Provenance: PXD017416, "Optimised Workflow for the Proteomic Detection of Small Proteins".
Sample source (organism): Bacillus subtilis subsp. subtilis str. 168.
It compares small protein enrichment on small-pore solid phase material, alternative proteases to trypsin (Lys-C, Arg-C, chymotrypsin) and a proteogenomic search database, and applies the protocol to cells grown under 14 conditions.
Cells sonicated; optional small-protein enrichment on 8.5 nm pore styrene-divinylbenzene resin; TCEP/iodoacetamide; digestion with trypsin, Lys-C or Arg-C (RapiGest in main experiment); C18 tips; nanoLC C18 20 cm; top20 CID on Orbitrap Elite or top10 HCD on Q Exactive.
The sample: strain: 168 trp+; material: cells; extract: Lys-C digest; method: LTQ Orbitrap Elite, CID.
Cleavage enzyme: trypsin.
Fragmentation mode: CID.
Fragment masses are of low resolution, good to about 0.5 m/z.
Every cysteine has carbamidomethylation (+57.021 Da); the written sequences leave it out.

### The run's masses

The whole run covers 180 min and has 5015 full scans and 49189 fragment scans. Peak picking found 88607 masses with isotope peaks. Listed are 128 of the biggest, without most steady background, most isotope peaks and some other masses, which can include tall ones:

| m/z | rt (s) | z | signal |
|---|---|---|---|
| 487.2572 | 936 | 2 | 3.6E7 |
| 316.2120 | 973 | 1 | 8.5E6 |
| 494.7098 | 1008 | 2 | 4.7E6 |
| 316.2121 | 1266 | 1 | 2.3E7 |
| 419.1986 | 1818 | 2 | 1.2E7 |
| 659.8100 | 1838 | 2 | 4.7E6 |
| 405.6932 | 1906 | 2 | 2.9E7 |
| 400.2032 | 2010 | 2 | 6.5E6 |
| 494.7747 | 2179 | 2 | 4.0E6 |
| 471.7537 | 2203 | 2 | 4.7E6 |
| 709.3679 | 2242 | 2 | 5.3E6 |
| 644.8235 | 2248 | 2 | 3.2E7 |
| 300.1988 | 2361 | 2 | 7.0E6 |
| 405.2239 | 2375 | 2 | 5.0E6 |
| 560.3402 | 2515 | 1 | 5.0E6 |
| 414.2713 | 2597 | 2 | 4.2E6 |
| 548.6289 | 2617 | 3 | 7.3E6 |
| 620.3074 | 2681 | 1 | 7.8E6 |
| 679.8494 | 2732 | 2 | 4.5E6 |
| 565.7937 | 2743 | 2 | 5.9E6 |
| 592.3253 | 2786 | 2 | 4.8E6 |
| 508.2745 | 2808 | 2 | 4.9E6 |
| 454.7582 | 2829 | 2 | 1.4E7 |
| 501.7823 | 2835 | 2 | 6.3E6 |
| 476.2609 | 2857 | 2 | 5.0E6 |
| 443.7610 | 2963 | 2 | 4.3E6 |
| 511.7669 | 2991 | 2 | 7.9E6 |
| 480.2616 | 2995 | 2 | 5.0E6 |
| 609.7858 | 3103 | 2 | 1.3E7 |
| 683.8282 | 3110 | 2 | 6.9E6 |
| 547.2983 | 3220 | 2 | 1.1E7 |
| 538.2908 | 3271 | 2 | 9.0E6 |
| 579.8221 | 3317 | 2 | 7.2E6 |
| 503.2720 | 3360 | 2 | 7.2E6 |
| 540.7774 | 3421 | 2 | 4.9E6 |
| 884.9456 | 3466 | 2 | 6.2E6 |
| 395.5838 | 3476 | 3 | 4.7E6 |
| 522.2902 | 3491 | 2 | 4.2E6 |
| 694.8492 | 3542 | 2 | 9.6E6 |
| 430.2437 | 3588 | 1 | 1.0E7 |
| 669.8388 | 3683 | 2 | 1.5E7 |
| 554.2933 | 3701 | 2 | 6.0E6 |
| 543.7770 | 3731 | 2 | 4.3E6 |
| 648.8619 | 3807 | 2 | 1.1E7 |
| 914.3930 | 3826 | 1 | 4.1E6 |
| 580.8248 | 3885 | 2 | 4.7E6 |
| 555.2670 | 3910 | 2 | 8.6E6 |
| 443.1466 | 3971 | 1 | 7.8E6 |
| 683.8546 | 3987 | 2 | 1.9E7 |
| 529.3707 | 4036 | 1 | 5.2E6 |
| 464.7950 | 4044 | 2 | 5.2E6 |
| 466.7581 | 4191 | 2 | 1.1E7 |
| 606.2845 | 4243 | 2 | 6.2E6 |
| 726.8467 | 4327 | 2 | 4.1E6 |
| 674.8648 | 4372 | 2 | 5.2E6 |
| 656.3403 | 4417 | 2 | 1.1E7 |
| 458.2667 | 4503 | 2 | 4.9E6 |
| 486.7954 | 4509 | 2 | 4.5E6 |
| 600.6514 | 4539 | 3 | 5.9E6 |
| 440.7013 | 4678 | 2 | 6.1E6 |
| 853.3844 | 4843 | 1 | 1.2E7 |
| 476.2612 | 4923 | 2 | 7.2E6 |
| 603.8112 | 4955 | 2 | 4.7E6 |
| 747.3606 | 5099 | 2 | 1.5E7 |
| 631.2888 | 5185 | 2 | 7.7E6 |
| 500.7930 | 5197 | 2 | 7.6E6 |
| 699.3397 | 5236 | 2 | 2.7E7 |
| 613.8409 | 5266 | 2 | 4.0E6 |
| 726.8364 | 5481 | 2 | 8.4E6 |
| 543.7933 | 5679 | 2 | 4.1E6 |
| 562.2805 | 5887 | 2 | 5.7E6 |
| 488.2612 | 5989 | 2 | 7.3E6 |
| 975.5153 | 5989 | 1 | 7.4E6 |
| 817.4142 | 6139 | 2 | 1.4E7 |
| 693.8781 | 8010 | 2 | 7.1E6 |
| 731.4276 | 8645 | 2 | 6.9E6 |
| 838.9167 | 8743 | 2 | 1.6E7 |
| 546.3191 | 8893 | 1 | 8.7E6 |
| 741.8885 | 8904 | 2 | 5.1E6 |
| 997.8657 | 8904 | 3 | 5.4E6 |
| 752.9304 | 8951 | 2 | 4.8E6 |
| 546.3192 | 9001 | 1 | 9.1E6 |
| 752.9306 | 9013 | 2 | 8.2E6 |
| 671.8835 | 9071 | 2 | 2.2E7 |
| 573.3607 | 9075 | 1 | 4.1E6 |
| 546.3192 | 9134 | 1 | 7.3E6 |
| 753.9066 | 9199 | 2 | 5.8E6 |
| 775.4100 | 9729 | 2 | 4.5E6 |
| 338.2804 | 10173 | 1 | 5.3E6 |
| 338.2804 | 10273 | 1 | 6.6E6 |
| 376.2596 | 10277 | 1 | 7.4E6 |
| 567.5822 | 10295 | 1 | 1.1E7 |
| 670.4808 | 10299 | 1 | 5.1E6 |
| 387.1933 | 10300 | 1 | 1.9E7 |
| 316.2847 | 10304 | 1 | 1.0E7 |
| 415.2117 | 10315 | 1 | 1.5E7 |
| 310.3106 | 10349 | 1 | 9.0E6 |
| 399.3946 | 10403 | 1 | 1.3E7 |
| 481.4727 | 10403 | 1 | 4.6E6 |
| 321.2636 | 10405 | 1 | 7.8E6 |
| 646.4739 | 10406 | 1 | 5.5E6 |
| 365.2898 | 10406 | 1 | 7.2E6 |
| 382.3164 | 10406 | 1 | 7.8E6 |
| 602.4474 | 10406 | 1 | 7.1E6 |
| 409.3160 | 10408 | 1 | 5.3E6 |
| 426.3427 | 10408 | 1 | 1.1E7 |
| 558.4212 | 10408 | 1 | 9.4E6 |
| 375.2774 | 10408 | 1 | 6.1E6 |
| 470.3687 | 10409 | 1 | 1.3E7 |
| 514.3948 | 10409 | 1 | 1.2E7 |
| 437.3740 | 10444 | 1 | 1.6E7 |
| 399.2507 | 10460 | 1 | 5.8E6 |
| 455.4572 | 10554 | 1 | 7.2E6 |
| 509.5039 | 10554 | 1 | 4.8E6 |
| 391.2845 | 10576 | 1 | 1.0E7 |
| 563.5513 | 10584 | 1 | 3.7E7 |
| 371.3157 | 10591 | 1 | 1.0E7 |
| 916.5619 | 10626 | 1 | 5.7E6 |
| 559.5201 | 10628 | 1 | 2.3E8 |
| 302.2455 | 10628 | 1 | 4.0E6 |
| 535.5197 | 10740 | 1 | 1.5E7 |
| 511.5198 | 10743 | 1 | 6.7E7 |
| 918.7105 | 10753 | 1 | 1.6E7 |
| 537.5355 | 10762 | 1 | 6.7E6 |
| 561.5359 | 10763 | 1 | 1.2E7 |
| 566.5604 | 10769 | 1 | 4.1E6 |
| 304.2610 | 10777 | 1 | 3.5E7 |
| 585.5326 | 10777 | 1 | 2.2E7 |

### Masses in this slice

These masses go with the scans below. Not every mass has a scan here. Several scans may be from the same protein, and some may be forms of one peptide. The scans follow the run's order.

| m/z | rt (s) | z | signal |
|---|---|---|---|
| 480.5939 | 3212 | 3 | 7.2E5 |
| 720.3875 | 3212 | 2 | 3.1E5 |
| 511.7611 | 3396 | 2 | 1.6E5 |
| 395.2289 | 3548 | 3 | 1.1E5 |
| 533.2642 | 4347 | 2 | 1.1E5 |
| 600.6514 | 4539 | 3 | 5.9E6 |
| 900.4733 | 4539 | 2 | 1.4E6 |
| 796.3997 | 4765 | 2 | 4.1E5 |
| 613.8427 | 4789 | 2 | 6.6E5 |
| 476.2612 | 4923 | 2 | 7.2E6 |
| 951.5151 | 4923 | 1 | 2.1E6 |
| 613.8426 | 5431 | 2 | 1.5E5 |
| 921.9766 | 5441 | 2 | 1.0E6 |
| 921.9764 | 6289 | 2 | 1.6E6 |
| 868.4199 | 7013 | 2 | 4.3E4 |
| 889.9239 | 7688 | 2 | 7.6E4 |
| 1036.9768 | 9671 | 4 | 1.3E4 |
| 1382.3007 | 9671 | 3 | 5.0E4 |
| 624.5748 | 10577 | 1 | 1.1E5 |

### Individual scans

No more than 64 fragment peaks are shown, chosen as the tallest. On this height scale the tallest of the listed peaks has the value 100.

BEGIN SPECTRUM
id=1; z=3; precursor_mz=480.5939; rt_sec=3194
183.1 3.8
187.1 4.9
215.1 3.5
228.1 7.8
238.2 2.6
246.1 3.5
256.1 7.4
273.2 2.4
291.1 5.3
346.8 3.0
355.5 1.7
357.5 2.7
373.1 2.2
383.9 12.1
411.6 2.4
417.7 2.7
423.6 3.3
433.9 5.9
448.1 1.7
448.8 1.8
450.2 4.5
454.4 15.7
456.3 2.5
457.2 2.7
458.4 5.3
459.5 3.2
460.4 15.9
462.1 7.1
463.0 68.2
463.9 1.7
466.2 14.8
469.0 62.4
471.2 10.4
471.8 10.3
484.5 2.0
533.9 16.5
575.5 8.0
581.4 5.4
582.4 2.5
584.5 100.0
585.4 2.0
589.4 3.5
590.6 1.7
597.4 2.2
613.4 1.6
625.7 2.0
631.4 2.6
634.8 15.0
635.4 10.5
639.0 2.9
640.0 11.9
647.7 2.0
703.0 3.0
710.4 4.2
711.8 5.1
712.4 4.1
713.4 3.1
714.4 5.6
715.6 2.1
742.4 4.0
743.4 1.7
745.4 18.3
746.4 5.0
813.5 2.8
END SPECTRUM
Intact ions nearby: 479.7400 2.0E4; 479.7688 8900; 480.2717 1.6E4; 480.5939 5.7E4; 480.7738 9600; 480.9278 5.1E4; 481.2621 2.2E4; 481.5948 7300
Likeliest peptide: (+43.01)-KTTVTGVEMFRK, probability 80%; or K(+43.01)TTVTGVEMFRK, probability 10%
The site of the modification is ambiguous.
From: Elongation factor Tu (tuf, P33166)
Interpreted peaks, taking the likeliest candidate:
y10++	584.5
y9++	533.9
y11++	634.8
y7++	433.9
y4	581.4
y3	450.2
y5	710.4
b6	631.4
y4 isotope	582.4
b2	273.2

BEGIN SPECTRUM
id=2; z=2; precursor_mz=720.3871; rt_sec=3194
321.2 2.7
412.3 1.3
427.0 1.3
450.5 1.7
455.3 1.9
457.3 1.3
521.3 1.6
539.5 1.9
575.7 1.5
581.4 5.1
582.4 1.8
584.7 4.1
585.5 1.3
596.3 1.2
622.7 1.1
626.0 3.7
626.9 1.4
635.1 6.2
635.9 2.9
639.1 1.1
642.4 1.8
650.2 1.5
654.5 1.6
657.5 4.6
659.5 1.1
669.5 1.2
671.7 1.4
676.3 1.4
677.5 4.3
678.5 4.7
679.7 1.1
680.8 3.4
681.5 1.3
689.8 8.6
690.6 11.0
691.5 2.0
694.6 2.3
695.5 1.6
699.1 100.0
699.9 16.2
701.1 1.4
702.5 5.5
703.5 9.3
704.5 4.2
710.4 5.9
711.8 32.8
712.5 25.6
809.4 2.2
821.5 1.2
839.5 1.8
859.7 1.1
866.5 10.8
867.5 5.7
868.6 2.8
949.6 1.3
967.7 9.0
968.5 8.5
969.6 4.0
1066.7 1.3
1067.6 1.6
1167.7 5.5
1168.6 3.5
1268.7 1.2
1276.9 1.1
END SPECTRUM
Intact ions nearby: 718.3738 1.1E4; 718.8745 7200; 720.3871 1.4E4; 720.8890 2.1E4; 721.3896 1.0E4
Likeliest peptide: (+43.01)-KTTVTGVEMFRK, probability 75%; or K(+43.01)TTVTGVEMFRK, probability 15%
The site of the modification is ambiguous.
From: Elongation factor Tu (tuf, P33166)
Interpreted peaks, taking the likeliest candidate:
prec-H2O++	711.8
y7	866.5
y8	967.7
y11++	635.1
y5	710.4
y7 isotope	867.5
a7	702.5
y10	1167.7
y4	581.4
y11-H2O++	626.0
y10 isotope	1168.6
y6	809.4
y4 isotope	582.4

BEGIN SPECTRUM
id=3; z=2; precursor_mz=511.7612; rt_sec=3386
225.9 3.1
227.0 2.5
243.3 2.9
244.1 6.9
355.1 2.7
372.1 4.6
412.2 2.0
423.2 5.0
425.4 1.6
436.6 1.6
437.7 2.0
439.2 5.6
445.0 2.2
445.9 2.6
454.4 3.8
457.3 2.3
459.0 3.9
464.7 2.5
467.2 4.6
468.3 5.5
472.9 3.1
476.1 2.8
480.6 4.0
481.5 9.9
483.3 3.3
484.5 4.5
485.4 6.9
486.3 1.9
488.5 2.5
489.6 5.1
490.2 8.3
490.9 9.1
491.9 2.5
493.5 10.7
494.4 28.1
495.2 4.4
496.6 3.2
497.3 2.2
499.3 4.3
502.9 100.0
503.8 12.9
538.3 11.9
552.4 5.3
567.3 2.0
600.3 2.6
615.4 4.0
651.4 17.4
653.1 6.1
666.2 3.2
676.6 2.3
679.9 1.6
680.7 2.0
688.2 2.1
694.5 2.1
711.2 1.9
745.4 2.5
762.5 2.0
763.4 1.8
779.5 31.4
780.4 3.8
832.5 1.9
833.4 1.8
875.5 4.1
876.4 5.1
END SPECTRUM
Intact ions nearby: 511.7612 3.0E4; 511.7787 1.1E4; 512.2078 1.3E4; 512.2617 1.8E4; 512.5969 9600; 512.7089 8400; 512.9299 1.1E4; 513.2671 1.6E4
Likeliest peptide: DQQIDYLK, probability 99%
From: Uncharacterized protein YfjT (yfjT, O35041)
Interpreted peaks:
prec-H2O++	502.9
y6	779.5
y5	651.4
y4	538.3
b2	244.1
b7	876.4
y3	423.2
b3	372.1
b4-H2O	467.2
y6 isotope	780.4
b3-NH3	355.1
b5	600.3
b6-H2O	745.4
a4	457.3

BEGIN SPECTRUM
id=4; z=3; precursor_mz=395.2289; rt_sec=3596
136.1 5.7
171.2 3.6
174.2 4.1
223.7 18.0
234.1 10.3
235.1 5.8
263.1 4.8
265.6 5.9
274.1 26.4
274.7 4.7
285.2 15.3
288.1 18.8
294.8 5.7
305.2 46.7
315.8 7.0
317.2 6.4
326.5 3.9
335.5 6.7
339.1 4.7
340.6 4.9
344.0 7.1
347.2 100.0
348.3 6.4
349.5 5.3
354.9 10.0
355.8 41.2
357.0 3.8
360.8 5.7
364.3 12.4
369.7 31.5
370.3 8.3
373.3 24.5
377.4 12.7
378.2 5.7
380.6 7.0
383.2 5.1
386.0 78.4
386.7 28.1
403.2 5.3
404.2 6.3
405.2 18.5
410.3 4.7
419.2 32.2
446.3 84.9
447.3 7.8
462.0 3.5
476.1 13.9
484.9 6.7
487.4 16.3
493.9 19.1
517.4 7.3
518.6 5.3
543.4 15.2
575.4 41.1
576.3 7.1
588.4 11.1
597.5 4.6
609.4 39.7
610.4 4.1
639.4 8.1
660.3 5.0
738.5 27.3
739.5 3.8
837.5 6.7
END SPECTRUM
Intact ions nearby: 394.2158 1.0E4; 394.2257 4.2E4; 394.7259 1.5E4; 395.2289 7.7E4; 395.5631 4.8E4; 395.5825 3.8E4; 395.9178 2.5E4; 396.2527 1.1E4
Likeliest peptide: FKAEVYVLSK, probability 99%
From: Elongation factor Tu (tuf, P33166)
Interpreted peaks:
y3 or b3	347.2
y4	446.3
y5++	305.2
b5	575.4
y5	609.4
y7++ or b7++	419.2
b6++	369.7
b6	738.5
b5++	288.1
y4++	223.7
y2	234.1
y6++	354.9
y4 isotope	447.3
b5 isotope	576.3
immonium Y	136.1
y5 isotope	610.4
b6 isotope	739.5

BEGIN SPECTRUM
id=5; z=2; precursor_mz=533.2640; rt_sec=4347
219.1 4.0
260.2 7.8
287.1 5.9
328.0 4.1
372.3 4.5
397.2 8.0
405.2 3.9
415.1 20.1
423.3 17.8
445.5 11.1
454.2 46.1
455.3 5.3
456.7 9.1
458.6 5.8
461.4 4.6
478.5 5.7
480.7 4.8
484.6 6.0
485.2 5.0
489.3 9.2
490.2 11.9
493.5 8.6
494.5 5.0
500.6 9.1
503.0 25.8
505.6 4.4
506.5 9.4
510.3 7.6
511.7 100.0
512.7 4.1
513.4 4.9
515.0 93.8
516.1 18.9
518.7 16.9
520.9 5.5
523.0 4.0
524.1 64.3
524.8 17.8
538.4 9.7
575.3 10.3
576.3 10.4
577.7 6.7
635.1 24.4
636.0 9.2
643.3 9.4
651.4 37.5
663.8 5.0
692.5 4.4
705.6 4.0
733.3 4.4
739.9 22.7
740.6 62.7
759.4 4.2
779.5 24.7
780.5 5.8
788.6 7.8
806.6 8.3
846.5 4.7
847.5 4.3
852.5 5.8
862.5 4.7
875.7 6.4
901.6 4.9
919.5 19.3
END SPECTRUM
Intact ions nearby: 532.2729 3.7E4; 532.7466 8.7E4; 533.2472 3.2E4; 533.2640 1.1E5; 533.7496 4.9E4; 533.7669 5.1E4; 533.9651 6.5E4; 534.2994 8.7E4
Compared with scan 3, this peptide measures about 43.01 Da heavier. The peaks in common include scan 3's y3, y4, y5 and y6. Moved by the same mass: scan 3's b2 to 287.1, b3 to 415.1, b5 to 643.3, b7 to 919.5.
Likeliest peptide: (+43.01)-DQQIDYLK, probability 85%; or none of these, probability 15%
From: Uncharacterized protein YfjT (yfjT, O35041)
Interpreted peaks:
prec-H2O++	524.1
y7++	454.2
y5	651.4
y6	779.5
b3	415.1
b7	919.5
y3	423.3
y4	538.4
b5	643.3
b3-H2O	397.2
y2	260.2
b4-H2O	510.3
b2	287.1
y6 isotope	780.5
y3-H2O	405.2

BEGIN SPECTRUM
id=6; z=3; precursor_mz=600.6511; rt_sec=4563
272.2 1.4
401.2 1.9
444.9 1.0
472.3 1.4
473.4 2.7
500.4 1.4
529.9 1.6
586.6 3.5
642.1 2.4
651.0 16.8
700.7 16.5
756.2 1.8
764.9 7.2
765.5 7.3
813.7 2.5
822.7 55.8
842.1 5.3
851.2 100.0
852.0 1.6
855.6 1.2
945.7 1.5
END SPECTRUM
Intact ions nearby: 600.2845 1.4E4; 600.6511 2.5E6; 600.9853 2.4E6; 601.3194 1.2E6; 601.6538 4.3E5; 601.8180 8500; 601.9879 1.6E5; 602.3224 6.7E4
Likeliest peptide: VGDEVEIIGLQEENKK, probability 99%
From: Elongation factor Tu (tuf, P33166)
Interpreted peaks:
y15++	851.2
y14++	822.7
y11++	651.0
y12++	700.7
y13++	764.9
y15-H2O++	842.1
y10++	586.6
y8++	473.4
y14-H2O++	813.7
y8	945.7
b8	855.6

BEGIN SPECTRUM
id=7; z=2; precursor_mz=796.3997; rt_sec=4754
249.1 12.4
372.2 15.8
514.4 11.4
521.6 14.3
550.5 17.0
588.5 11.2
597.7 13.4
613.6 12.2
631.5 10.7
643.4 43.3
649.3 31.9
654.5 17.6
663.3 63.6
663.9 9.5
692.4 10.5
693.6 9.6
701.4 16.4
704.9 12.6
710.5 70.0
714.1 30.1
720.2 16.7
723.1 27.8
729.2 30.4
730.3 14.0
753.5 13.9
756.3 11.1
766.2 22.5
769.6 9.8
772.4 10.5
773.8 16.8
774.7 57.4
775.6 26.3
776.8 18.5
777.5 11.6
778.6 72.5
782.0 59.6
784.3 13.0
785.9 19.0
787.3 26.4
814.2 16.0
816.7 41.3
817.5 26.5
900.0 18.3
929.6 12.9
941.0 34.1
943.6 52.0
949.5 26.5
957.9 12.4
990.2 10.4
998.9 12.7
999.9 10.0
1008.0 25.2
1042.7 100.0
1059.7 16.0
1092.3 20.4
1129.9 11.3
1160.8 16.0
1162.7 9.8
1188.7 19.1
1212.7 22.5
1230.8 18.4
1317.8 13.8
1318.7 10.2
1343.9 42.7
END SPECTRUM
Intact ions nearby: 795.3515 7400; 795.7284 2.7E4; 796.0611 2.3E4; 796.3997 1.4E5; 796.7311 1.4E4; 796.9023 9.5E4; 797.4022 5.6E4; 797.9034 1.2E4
Likeliest peptide: (+43.01)-EGGRTVGSGVVSTITE, probability 85%; or none of these, probability 15%
From: Elongation factor Tu (tuf, P33166)
Interpreted peaks:
b11	1042.7
y15++	710.5
b10	943.6
b6	643.4
b14	1343.9
y6	649.3
b15++	723.1
y10	949.5
b13-H2O	1212.7
b13	1230.8
y5	550.5
y2	249.1
y6-H2O	631.5

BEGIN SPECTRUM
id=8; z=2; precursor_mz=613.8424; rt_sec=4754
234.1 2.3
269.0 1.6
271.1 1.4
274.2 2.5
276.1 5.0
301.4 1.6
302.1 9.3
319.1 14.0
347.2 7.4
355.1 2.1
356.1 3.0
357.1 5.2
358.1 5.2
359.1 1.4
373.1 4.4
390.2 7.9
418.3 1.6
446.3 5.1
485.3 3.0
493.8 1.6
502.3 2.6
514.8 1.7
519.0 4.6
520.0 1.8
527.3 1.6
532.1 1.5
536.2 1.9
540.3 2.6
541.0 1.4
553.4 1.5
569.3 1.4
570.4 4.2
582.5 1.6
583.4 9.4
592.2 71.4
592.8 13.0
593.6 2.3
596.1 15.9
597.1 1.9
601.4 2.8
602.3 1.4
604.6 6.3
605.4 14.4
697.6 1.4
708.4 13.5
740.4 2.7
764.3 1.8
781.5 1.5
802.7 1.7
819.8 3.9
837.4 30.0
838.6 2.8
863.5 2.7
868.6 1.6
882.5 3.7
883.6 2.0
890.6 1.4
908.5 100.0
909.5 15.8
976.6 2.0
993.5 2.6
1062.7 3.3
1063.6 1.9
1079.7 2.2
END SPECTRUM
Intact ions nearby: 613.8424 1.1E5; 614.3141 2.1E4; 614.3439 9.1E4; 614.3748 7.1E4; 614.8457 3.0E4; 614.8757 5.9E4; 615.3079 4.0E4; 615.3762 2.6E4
Likeliest peptide: FK(+43.01)AEVYVLSK, probability 90%
From: Elongation factor Tu (tuf, P33166)
Interpreted peaks:
y8	908.5
y5-NH3	592.2
y7	837.4
y8 isotope	909.5
b2	319.1
y6	708.4
b2-NH3	302.1
b3	390.2
y3	347.2
y4	446.3
b3-NH3	373.1
y7 isotope	838.6
b5-NH3	601.4
b7-NH3	863.5
b4-NH3	502.3
y9++	540.3
b8	993.5
y2	234.1
y9	1079.7
b8-NH3	976.6
b5-NH3 isotope	602.3

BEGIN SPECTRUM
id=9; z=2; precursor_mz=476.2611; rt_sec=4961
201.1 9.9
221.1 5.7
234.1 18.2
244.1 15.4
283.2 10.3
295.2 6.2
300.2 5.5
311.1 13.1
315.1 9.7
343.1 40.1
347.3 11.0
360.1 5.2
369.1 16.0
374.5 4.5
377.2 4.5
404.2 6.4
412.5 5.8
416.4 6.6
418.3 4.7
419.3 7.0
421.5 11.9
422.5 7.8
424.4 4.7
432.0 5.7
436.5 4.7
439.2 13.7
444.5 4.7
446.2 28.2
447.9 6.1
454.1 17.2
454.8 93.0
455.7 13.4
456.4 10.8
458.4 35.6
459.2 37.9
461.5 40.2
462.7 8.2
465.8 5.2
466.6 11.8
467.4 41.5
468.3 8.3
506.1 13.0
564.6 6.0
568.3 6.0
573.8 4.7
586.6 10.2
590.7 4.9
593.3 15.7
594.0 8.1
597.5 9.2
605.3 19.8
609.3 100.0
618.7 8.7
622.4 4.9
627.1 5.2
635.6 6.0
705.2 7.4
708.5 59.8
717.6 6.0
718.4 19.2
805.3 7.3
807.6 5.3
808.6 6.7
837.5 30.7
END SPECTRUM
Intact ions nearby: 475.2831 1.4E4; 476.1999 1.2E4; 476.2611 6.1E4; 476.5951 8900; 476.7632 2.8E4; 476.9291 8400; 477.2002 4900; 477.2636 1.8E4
Against scan 8, this peptide measures about 275.16 Da lighter. Shared peaks include that scan's y2, y3, y4, y6 and y7. Shifted by that mass: that scan's b8 to 718.4 (b6 here).
Likeliest peptide: (+43.01)-AEVYVLSK, probability 85%; or none of these, probability 15%
From: Elongation factor Tu (tuf, P33166)
Interpreted peaks:
y5	609.3
y6	708.5
prec-H2O++	467.4
b3	343.1
y7	837.5
y4	446.2
b5	605.3
b6	718.4
y2	234.1
b2	244.1
b4	506.1
y3	347.3
a3	315.1
b7	805.3
y7++	419.3

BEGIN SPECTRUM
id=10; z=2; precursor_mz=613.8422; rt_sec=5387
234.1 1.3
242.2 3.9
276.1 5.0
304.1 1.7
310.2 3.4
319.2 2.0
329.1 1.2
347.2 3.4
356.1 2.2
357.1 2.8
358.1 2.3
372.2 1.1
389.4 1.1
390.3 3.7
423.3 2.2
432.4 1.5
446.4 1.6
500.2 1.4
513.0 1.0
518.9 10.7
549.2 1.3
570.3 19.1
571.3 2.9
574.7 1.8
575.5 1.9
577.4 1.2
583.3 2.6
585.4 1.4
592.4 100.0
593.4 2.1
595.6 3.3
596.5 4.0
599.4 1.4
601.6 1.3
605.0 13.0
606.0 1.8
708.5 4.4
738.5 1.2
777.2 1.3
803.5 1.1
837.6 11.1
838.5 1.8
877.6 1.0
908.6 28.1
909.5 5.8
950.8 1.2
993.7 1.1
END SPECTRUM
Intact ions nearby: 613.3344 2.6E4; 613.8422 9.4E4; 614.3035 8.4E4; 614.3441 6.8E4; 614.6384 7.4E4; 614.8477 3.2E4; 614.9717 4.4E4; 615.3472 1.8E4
The same precursor as scan 8, but 11 min later. A modification may sit on another residue here, which would move the fragments between the two sites. Shared peaks include that scan's b3, y3, y6, y7 and y8.
Likeliest peptide: (+43.01)-FKAEVYVLSK, probability 70%; or FK(+43.01)AEVYVLSK, probability 15%; or none of these, probability 15%
The site of the modification is ambiguous.
From: Elongation factor Tu (tuf, P33166)
Interpreted peaks, taking the likeliest candidate:
y5-NH3	592.4
y8	908.6
prec-H2O++	605.0
y7	837.6
y9++	518.9
y8 isotope	909.5
y6	708.5
b3	390.3
y3	347.2
y5-NH3 isotope	593.4
y7 isotope	838.5

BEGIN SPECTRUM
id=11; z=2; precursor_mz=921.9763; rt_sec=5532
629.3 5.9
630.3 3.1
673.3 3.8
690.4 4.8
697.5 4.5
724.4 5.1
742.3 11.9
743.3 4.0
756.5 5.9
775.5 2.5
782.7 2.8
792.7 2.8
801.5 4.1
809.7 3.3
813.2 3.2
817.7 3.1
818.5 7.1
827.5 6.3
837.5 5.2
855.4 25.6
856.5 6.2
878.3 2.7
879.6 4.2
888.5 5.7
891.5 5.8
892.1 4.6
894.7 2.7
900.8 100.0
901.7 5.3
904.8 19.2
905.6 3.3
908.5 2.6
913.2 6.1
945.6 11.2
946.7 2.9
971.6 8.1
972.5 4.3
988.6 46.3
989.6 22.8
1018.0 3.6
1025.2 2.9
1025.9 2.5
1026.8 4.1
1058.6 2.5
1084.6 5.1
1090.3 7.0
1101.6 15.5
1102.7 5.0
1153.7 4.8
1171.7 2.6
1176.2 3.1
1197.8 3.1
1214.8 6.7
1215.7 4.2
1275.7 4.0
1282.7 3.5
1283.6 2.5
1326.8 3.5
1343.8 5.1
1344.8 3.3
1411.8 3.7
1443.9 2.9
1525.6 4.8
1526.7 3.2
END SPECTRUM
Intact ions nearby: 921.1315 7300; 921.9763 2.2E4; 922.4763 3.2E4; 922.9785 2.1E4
Likeliest peptide: VGDEVEIIGLQEENK(+43.01)K, probability 80%; or VGDEVEIIGLQEENKK(+43.01), probability 10%
The site of the modification is ambiguous.
From: Elongation factor Tu (tuf, P33166)
Interpreted peaks, taking the likeliest candidate:
y8	988.6
b8	855.4
y8 isotope	989.6
y9	1101.6
b7	742.3
y8-NH3	971.6
y6	818.5
y10	1214.8
b8 isotope	856.5
b6	629.3
b8-H2O	837.5
y9-NH3	1084.6
b7-H2O	724.4
y11	1343.8
y9 isotope	1102.7
y5	690.4
b11	1153.7
y8-NH3 isotope	972.5
y10 isotope	1215.7
y6-NH3	801.5
b7 isotope	743.3
b13	1411.8
b12	1282.7
y11-NH3	1326.8
y11 isotope	1344.8
b6 isotope	630.3
y10-NH3	1197.8
b12 isotope	1283.6

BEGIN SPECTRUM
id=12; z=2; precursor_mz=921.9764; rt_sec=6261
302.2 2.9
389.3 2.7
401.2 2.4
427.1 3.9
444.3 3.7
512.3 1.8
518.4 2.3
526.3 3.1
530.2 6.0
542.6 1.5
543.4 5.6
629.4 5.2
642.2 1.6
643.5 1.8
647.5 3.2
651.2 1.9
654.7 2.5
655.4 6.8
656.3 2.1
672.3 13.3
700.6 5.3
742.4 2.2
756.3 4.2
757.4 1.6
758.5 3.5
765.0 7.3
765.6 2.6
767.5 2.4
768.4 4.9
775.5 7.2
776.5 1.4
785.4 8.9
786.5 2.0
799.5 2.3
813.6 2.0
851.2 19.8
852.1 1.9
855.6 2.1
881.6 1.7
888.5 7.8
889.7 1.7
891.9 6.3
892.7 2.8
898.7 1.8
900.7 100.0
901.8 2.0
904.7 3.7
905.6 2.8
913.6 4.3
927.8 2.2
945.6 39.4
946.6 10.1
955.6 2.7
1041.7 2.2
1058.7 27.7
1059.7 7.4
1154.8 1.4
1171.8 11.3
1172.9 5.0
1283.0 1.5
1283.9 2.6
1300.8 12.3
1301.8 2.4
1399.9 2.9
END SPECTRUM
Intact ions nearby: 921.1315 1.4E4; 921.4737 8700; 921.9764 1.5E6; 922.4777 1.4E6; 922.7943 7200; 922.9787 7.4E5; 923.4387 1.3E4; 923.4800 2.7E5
Relative to scan 6, this peptide measures about 43.01 Da heavier. Shared peaks include scan 6's y8, y12++, y13++ and y15++.
Likeliest peptide: (+43.01)-VGDEVEIIGLQEENKK, probability 85%; or none of these, probability 15%
From: Elongation factor Tu (tuf, P33166)
Interpreted peaks:
y8	945.6
y9	1058.7
y15++	851.2
b6	672.3
y11	1300.8
y10	1171.8
y8 isotope	946.6
b7	785.4
y7	888.5
y9 isotope	1059.7
y13++	765.0
y6	775.5
b5	543.4
y12++	700.6
y5-H2O	629.4
y10 isotope	1172.9
b7-NH3	768.4
b4	444.3
y6-NH3	758.5
y5	647.5
y12	1399.9
y3	389.3
b9	955.6
y11 isotope	1301.8
b7-H2O	767.5
y4	518.4
y9-NH3	1041.7
b7 isotope	786.5
y6 isotope	776.5

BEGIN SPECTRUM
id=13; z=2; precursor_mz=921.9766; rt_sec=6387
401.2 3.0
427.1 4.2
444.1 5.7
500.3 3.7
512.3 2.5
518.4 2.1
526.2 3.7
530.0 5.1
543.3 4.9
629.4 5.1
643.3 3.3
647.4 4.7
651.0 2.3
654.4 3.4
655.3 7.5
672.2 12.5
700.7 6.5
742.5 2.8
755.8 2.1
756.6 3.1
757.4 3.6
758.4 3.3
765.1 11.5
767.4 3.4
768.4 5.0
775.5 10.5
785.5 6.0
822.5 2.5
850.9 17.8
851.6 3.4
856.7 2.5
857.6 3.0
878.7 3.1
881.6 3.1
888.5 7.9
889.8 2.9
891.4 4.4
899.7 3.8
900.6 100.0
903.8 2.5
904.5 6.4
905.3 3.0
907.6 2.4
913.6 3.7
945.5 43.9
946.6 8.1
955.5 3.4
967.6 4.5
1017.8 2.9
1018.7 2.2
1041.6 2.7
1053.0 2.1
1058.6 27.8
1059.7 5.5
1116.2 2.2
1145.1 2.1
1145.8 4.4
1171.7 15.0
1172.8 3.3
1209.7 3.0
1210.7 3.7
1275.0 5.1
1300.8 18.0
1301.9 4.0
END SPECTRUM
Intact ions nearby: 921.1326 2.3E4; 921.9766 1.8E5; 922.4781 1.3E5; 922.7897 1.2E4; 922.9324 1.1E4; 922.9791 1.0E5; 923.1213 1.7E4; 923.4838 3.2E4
The same precursor as scan 12, but 2 min later. Shared peaks include scan 12's y6, y7, y8, y9, y10, y11, y13++ and y15++.
Likeliest peptide: (+43.01)-VGDEVEIIGLQEENKK, probability 80%; or none of these, probability 20%
From: Elongation factor Tu (tuf, P33166), if the peptide is right
Interpreted peaks:
y8	945.5
y9	1058.6
y11	1300.8
y15++	850.9
y10	1171.7
b6	672.2
y13++	765.1
y6	775.5
y8 isotope	946.6
y7	888.5
b7	785.5
y9 isotope	1059.7
y5-H2O	629.4
b5	543.3
y5	647.4
y11 isotope	1301.9
y4-H2O	500.3
b6-H2O	654.4
b7-H2O	767.4
b9	955.5
y10 isotope	1172.8
y9-NH3	1041.6
y14++	822.5
y4	518.4

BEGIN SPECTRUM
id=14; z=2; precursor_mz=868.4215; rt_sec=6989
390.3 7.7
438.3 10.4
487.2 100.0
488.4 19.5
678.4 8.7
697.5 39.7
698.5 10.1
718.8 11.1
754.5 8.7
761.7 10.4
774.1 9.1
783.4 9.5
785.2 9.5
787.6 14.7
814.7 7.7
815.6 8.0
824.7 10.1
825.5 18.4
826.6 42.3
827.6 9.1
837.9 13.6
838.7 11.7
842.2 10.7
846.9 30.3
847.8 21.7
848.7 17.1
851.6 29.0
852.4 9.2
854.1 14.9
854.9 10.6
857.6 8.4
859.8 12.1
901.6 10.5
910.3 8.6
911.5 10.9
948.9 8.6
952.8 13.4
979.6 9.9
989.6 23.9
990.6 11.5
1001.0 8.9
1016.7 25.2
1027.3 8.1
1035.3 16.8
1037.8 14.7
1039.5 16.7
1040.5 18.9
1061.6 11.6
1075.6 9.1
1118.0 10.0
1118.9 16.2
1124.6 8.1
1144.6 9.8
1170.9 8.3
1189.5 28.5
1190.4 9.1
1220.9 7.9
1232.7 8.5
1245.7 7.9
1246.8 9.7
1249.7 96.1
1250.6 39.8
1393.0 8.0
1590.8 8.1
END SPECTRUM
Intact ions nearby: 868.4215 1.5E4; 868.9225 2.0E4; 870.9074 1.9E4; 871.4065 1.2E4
Likeliest peptide: DVEFQQYEPIPGWK, probability 99%
From: Copper-binding protein CutI (cutI, P94431)
Interpreted peaks:
y4	487.2
b10	1249.7
y7	826.6
b10 isotope	1250.6
y6	697.5
y8	989.6
y4 isotope	488.4
b8	1039.5
prec-H2O++	859.8
y8 isotope	990.6
y6 isotope	698.5
y7 isotope	827.6
y10	1245.7
y3	390.3

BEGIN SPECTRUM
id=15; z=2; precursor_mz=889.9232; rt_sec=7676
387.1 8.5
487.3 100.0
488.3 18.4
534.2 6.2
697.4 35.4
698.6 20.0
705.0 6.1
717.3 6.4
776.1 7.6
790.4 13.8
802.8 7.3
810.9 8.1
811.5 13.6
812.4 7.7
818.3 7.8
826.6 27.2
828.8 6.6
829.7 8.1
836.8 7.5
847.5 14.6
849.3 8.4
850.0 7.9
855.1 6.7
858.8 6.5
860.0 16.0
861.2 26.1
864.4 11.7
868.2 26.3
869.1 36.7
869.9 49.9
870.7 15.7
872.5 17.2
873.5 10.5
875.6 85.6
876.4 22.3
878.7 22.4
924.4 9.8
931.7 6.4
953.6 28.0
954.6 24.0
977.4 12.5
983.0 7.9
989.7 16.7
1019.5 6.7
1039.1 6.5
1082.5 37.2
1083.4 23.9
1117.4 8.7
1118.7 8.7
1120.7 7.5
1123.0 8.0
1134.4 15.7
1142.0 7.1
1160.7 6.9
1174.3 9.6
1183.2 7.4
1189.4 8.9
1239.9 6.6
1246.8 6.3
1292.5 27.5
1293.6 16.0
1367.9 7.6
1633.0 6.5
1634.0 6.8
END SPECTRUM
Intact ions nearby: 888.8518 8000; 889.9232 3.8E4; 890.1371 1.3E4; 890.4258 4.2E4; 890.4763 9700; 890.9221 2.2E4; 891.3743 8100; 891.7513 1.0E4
Compared with scan 14, this peptide measures about 43.00 Da heavier. Shared peaks include that scan's y4, y6, y7 and y8. Shifted by that mass: that scan's b8 to 1082.5, b10 to 1292.5.
Likeliest peptide: (+43.01)-DVEFQQYEPIPGWK, probability 90%
From: Copper-binding protein CutI (cutI, P94431)
Interpreted peaks:
y4	487.3
b8	1082.5
y6	697.4
b7	953.6
b10	1292.5
y7	826.6
b8 isotope	1083.4
y4 isotope	488.3
y8	989.7
b10 isotope	1293.6
b6	790.4
y9	1117.4
b3	387.1
y13++	810.9
b13 isotope	1634.0
b13	1633.0
b4	534.2

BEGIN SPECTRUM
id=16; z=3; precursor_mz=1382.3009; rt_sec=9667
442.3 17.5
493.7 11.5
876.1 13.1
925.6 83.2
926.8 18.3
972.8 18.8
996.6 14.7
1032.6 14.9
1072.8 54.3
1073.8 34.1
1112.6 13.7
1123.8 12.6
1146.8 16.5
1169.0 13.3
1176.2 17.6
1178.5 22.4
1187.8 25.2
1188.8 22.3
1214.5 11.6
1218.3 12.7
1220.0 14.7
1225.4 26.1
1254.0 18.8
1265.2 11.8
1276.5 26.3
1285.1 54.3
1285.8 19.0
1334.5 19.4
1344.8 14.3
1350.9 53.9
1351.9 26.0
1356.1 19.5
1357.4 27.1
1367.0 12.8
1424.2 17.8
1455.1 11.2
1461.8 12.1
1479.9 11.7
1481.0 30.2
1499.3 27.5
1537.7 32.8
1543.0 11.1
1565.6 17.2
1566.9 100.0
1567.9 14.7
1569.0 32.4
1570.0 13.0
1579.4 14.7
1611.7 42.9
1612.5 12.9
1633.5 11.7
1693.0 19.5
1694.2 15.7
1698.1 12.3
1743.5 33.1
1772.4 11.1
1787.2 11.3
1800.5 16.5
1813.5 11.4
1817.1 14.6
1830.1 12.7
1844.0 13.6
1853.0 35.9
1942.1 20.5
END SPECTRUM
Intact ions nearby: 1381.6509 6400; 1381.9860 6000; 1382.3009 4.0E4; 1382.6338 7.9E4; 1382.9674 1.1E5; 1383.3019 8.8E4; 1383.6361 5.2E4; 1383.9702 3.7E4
Likeliest peptide: CDM(+15.99)VDDEELLELVEM(+15.99)EVRDLLSEYDFPGDDVPVVK, probability 90%
From: Elongation factor Tu (tuf, P33166)
Interpreted peaks:
y14	1566.9
y9	925.6
y22++	1285.1
y10	1072.8
y12	1350.9
y10 isotope	1073.8
y12 isotope	1351.9
y11	1187.8
y11 isotope	1188.8
y23++	1334.5
y20++	1146.8
y18++ or b17-H2O++	1032.6
y14 isotope	1567.9
y13-H2O or b12-NH3	1461.8
y13	1479.9

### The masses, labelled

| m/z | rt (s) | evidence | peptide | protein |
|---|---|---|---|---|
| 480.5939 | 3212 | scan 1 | (+43.01)-KTTVTGVEMFRK (site uncertain) | tuf |
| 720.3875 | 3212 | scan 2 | (+43.01)-KTTVTGVEMFRK (site uncertain) | tuf |
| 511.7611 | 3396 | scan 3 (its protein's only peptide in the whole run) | DQQIDYLK | yfjT (rests on one peptide) |
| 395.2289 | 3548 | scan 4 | FKAEVYVLSK | tuf |
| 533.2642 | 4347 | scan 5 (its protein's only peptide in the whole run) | (+43.01)-DQQIDYLK | yfjT (rests on one peptide) |
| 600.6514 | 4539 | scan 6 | VGDEVEIIGLQEENKK | tuf |
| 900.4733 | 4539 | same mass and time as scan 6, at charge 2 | VGDEVEIIGLQEENKK | tuf |
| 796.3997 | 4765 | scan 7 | (+43.01)-EGGRTVGSGVVSTITE | tuf |
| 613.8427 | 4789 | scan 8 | FK(+43.01)AEVYVLSK | tuf |
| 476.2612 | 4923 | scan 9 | (+43.01)-AEVYVLSK | tuf |
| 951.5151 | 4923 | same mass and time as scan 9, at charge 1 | (+43.01)-AEVYVLSK | tuf |
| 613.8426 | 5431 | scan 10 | (+43.01)-FKAEVYVLSK (site uncertain) | tuf |
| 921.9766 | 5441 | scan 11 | VGDEVEIIGLQEENK(+43.01)K (site uncertain) | tuf |
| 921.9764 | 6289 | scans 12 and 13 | (+43.01)-VGDEVEIIGLQEENKK | tuf |
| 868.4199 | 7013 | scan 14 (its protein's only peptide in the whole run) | DVEFQQYEPIPGWK | cutI (rests on one peptide) |
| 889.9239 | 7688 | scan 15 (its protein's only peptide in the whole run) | (+43.01)-DVEFQQYEPIPGWK | cutI (rests on one peptide) |
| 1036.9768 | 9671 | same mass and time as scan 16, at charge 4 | CDM(+15.99)VDDEELLELVEM(+15.99)EVRDLLSEYDFPGDDVPVVK | tuf |
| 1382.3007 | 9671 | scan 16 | CDM(+15.99)VDDEELLELVEM(+15.99)EVRDLLSEYDFPGDDVPVVK | tuf |
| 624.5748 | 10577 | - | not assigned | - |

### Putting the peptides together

- Scans 1, 2, 4, 6, 7, 8, 9, 10, 11, 12 and 16: 6 peptides of Elongation factor Tu (tuf, P33166). These scans cover residues 139-173, 240-266, 307-316 and 381-396 of its 396 residues. Scan 13 may belong here too.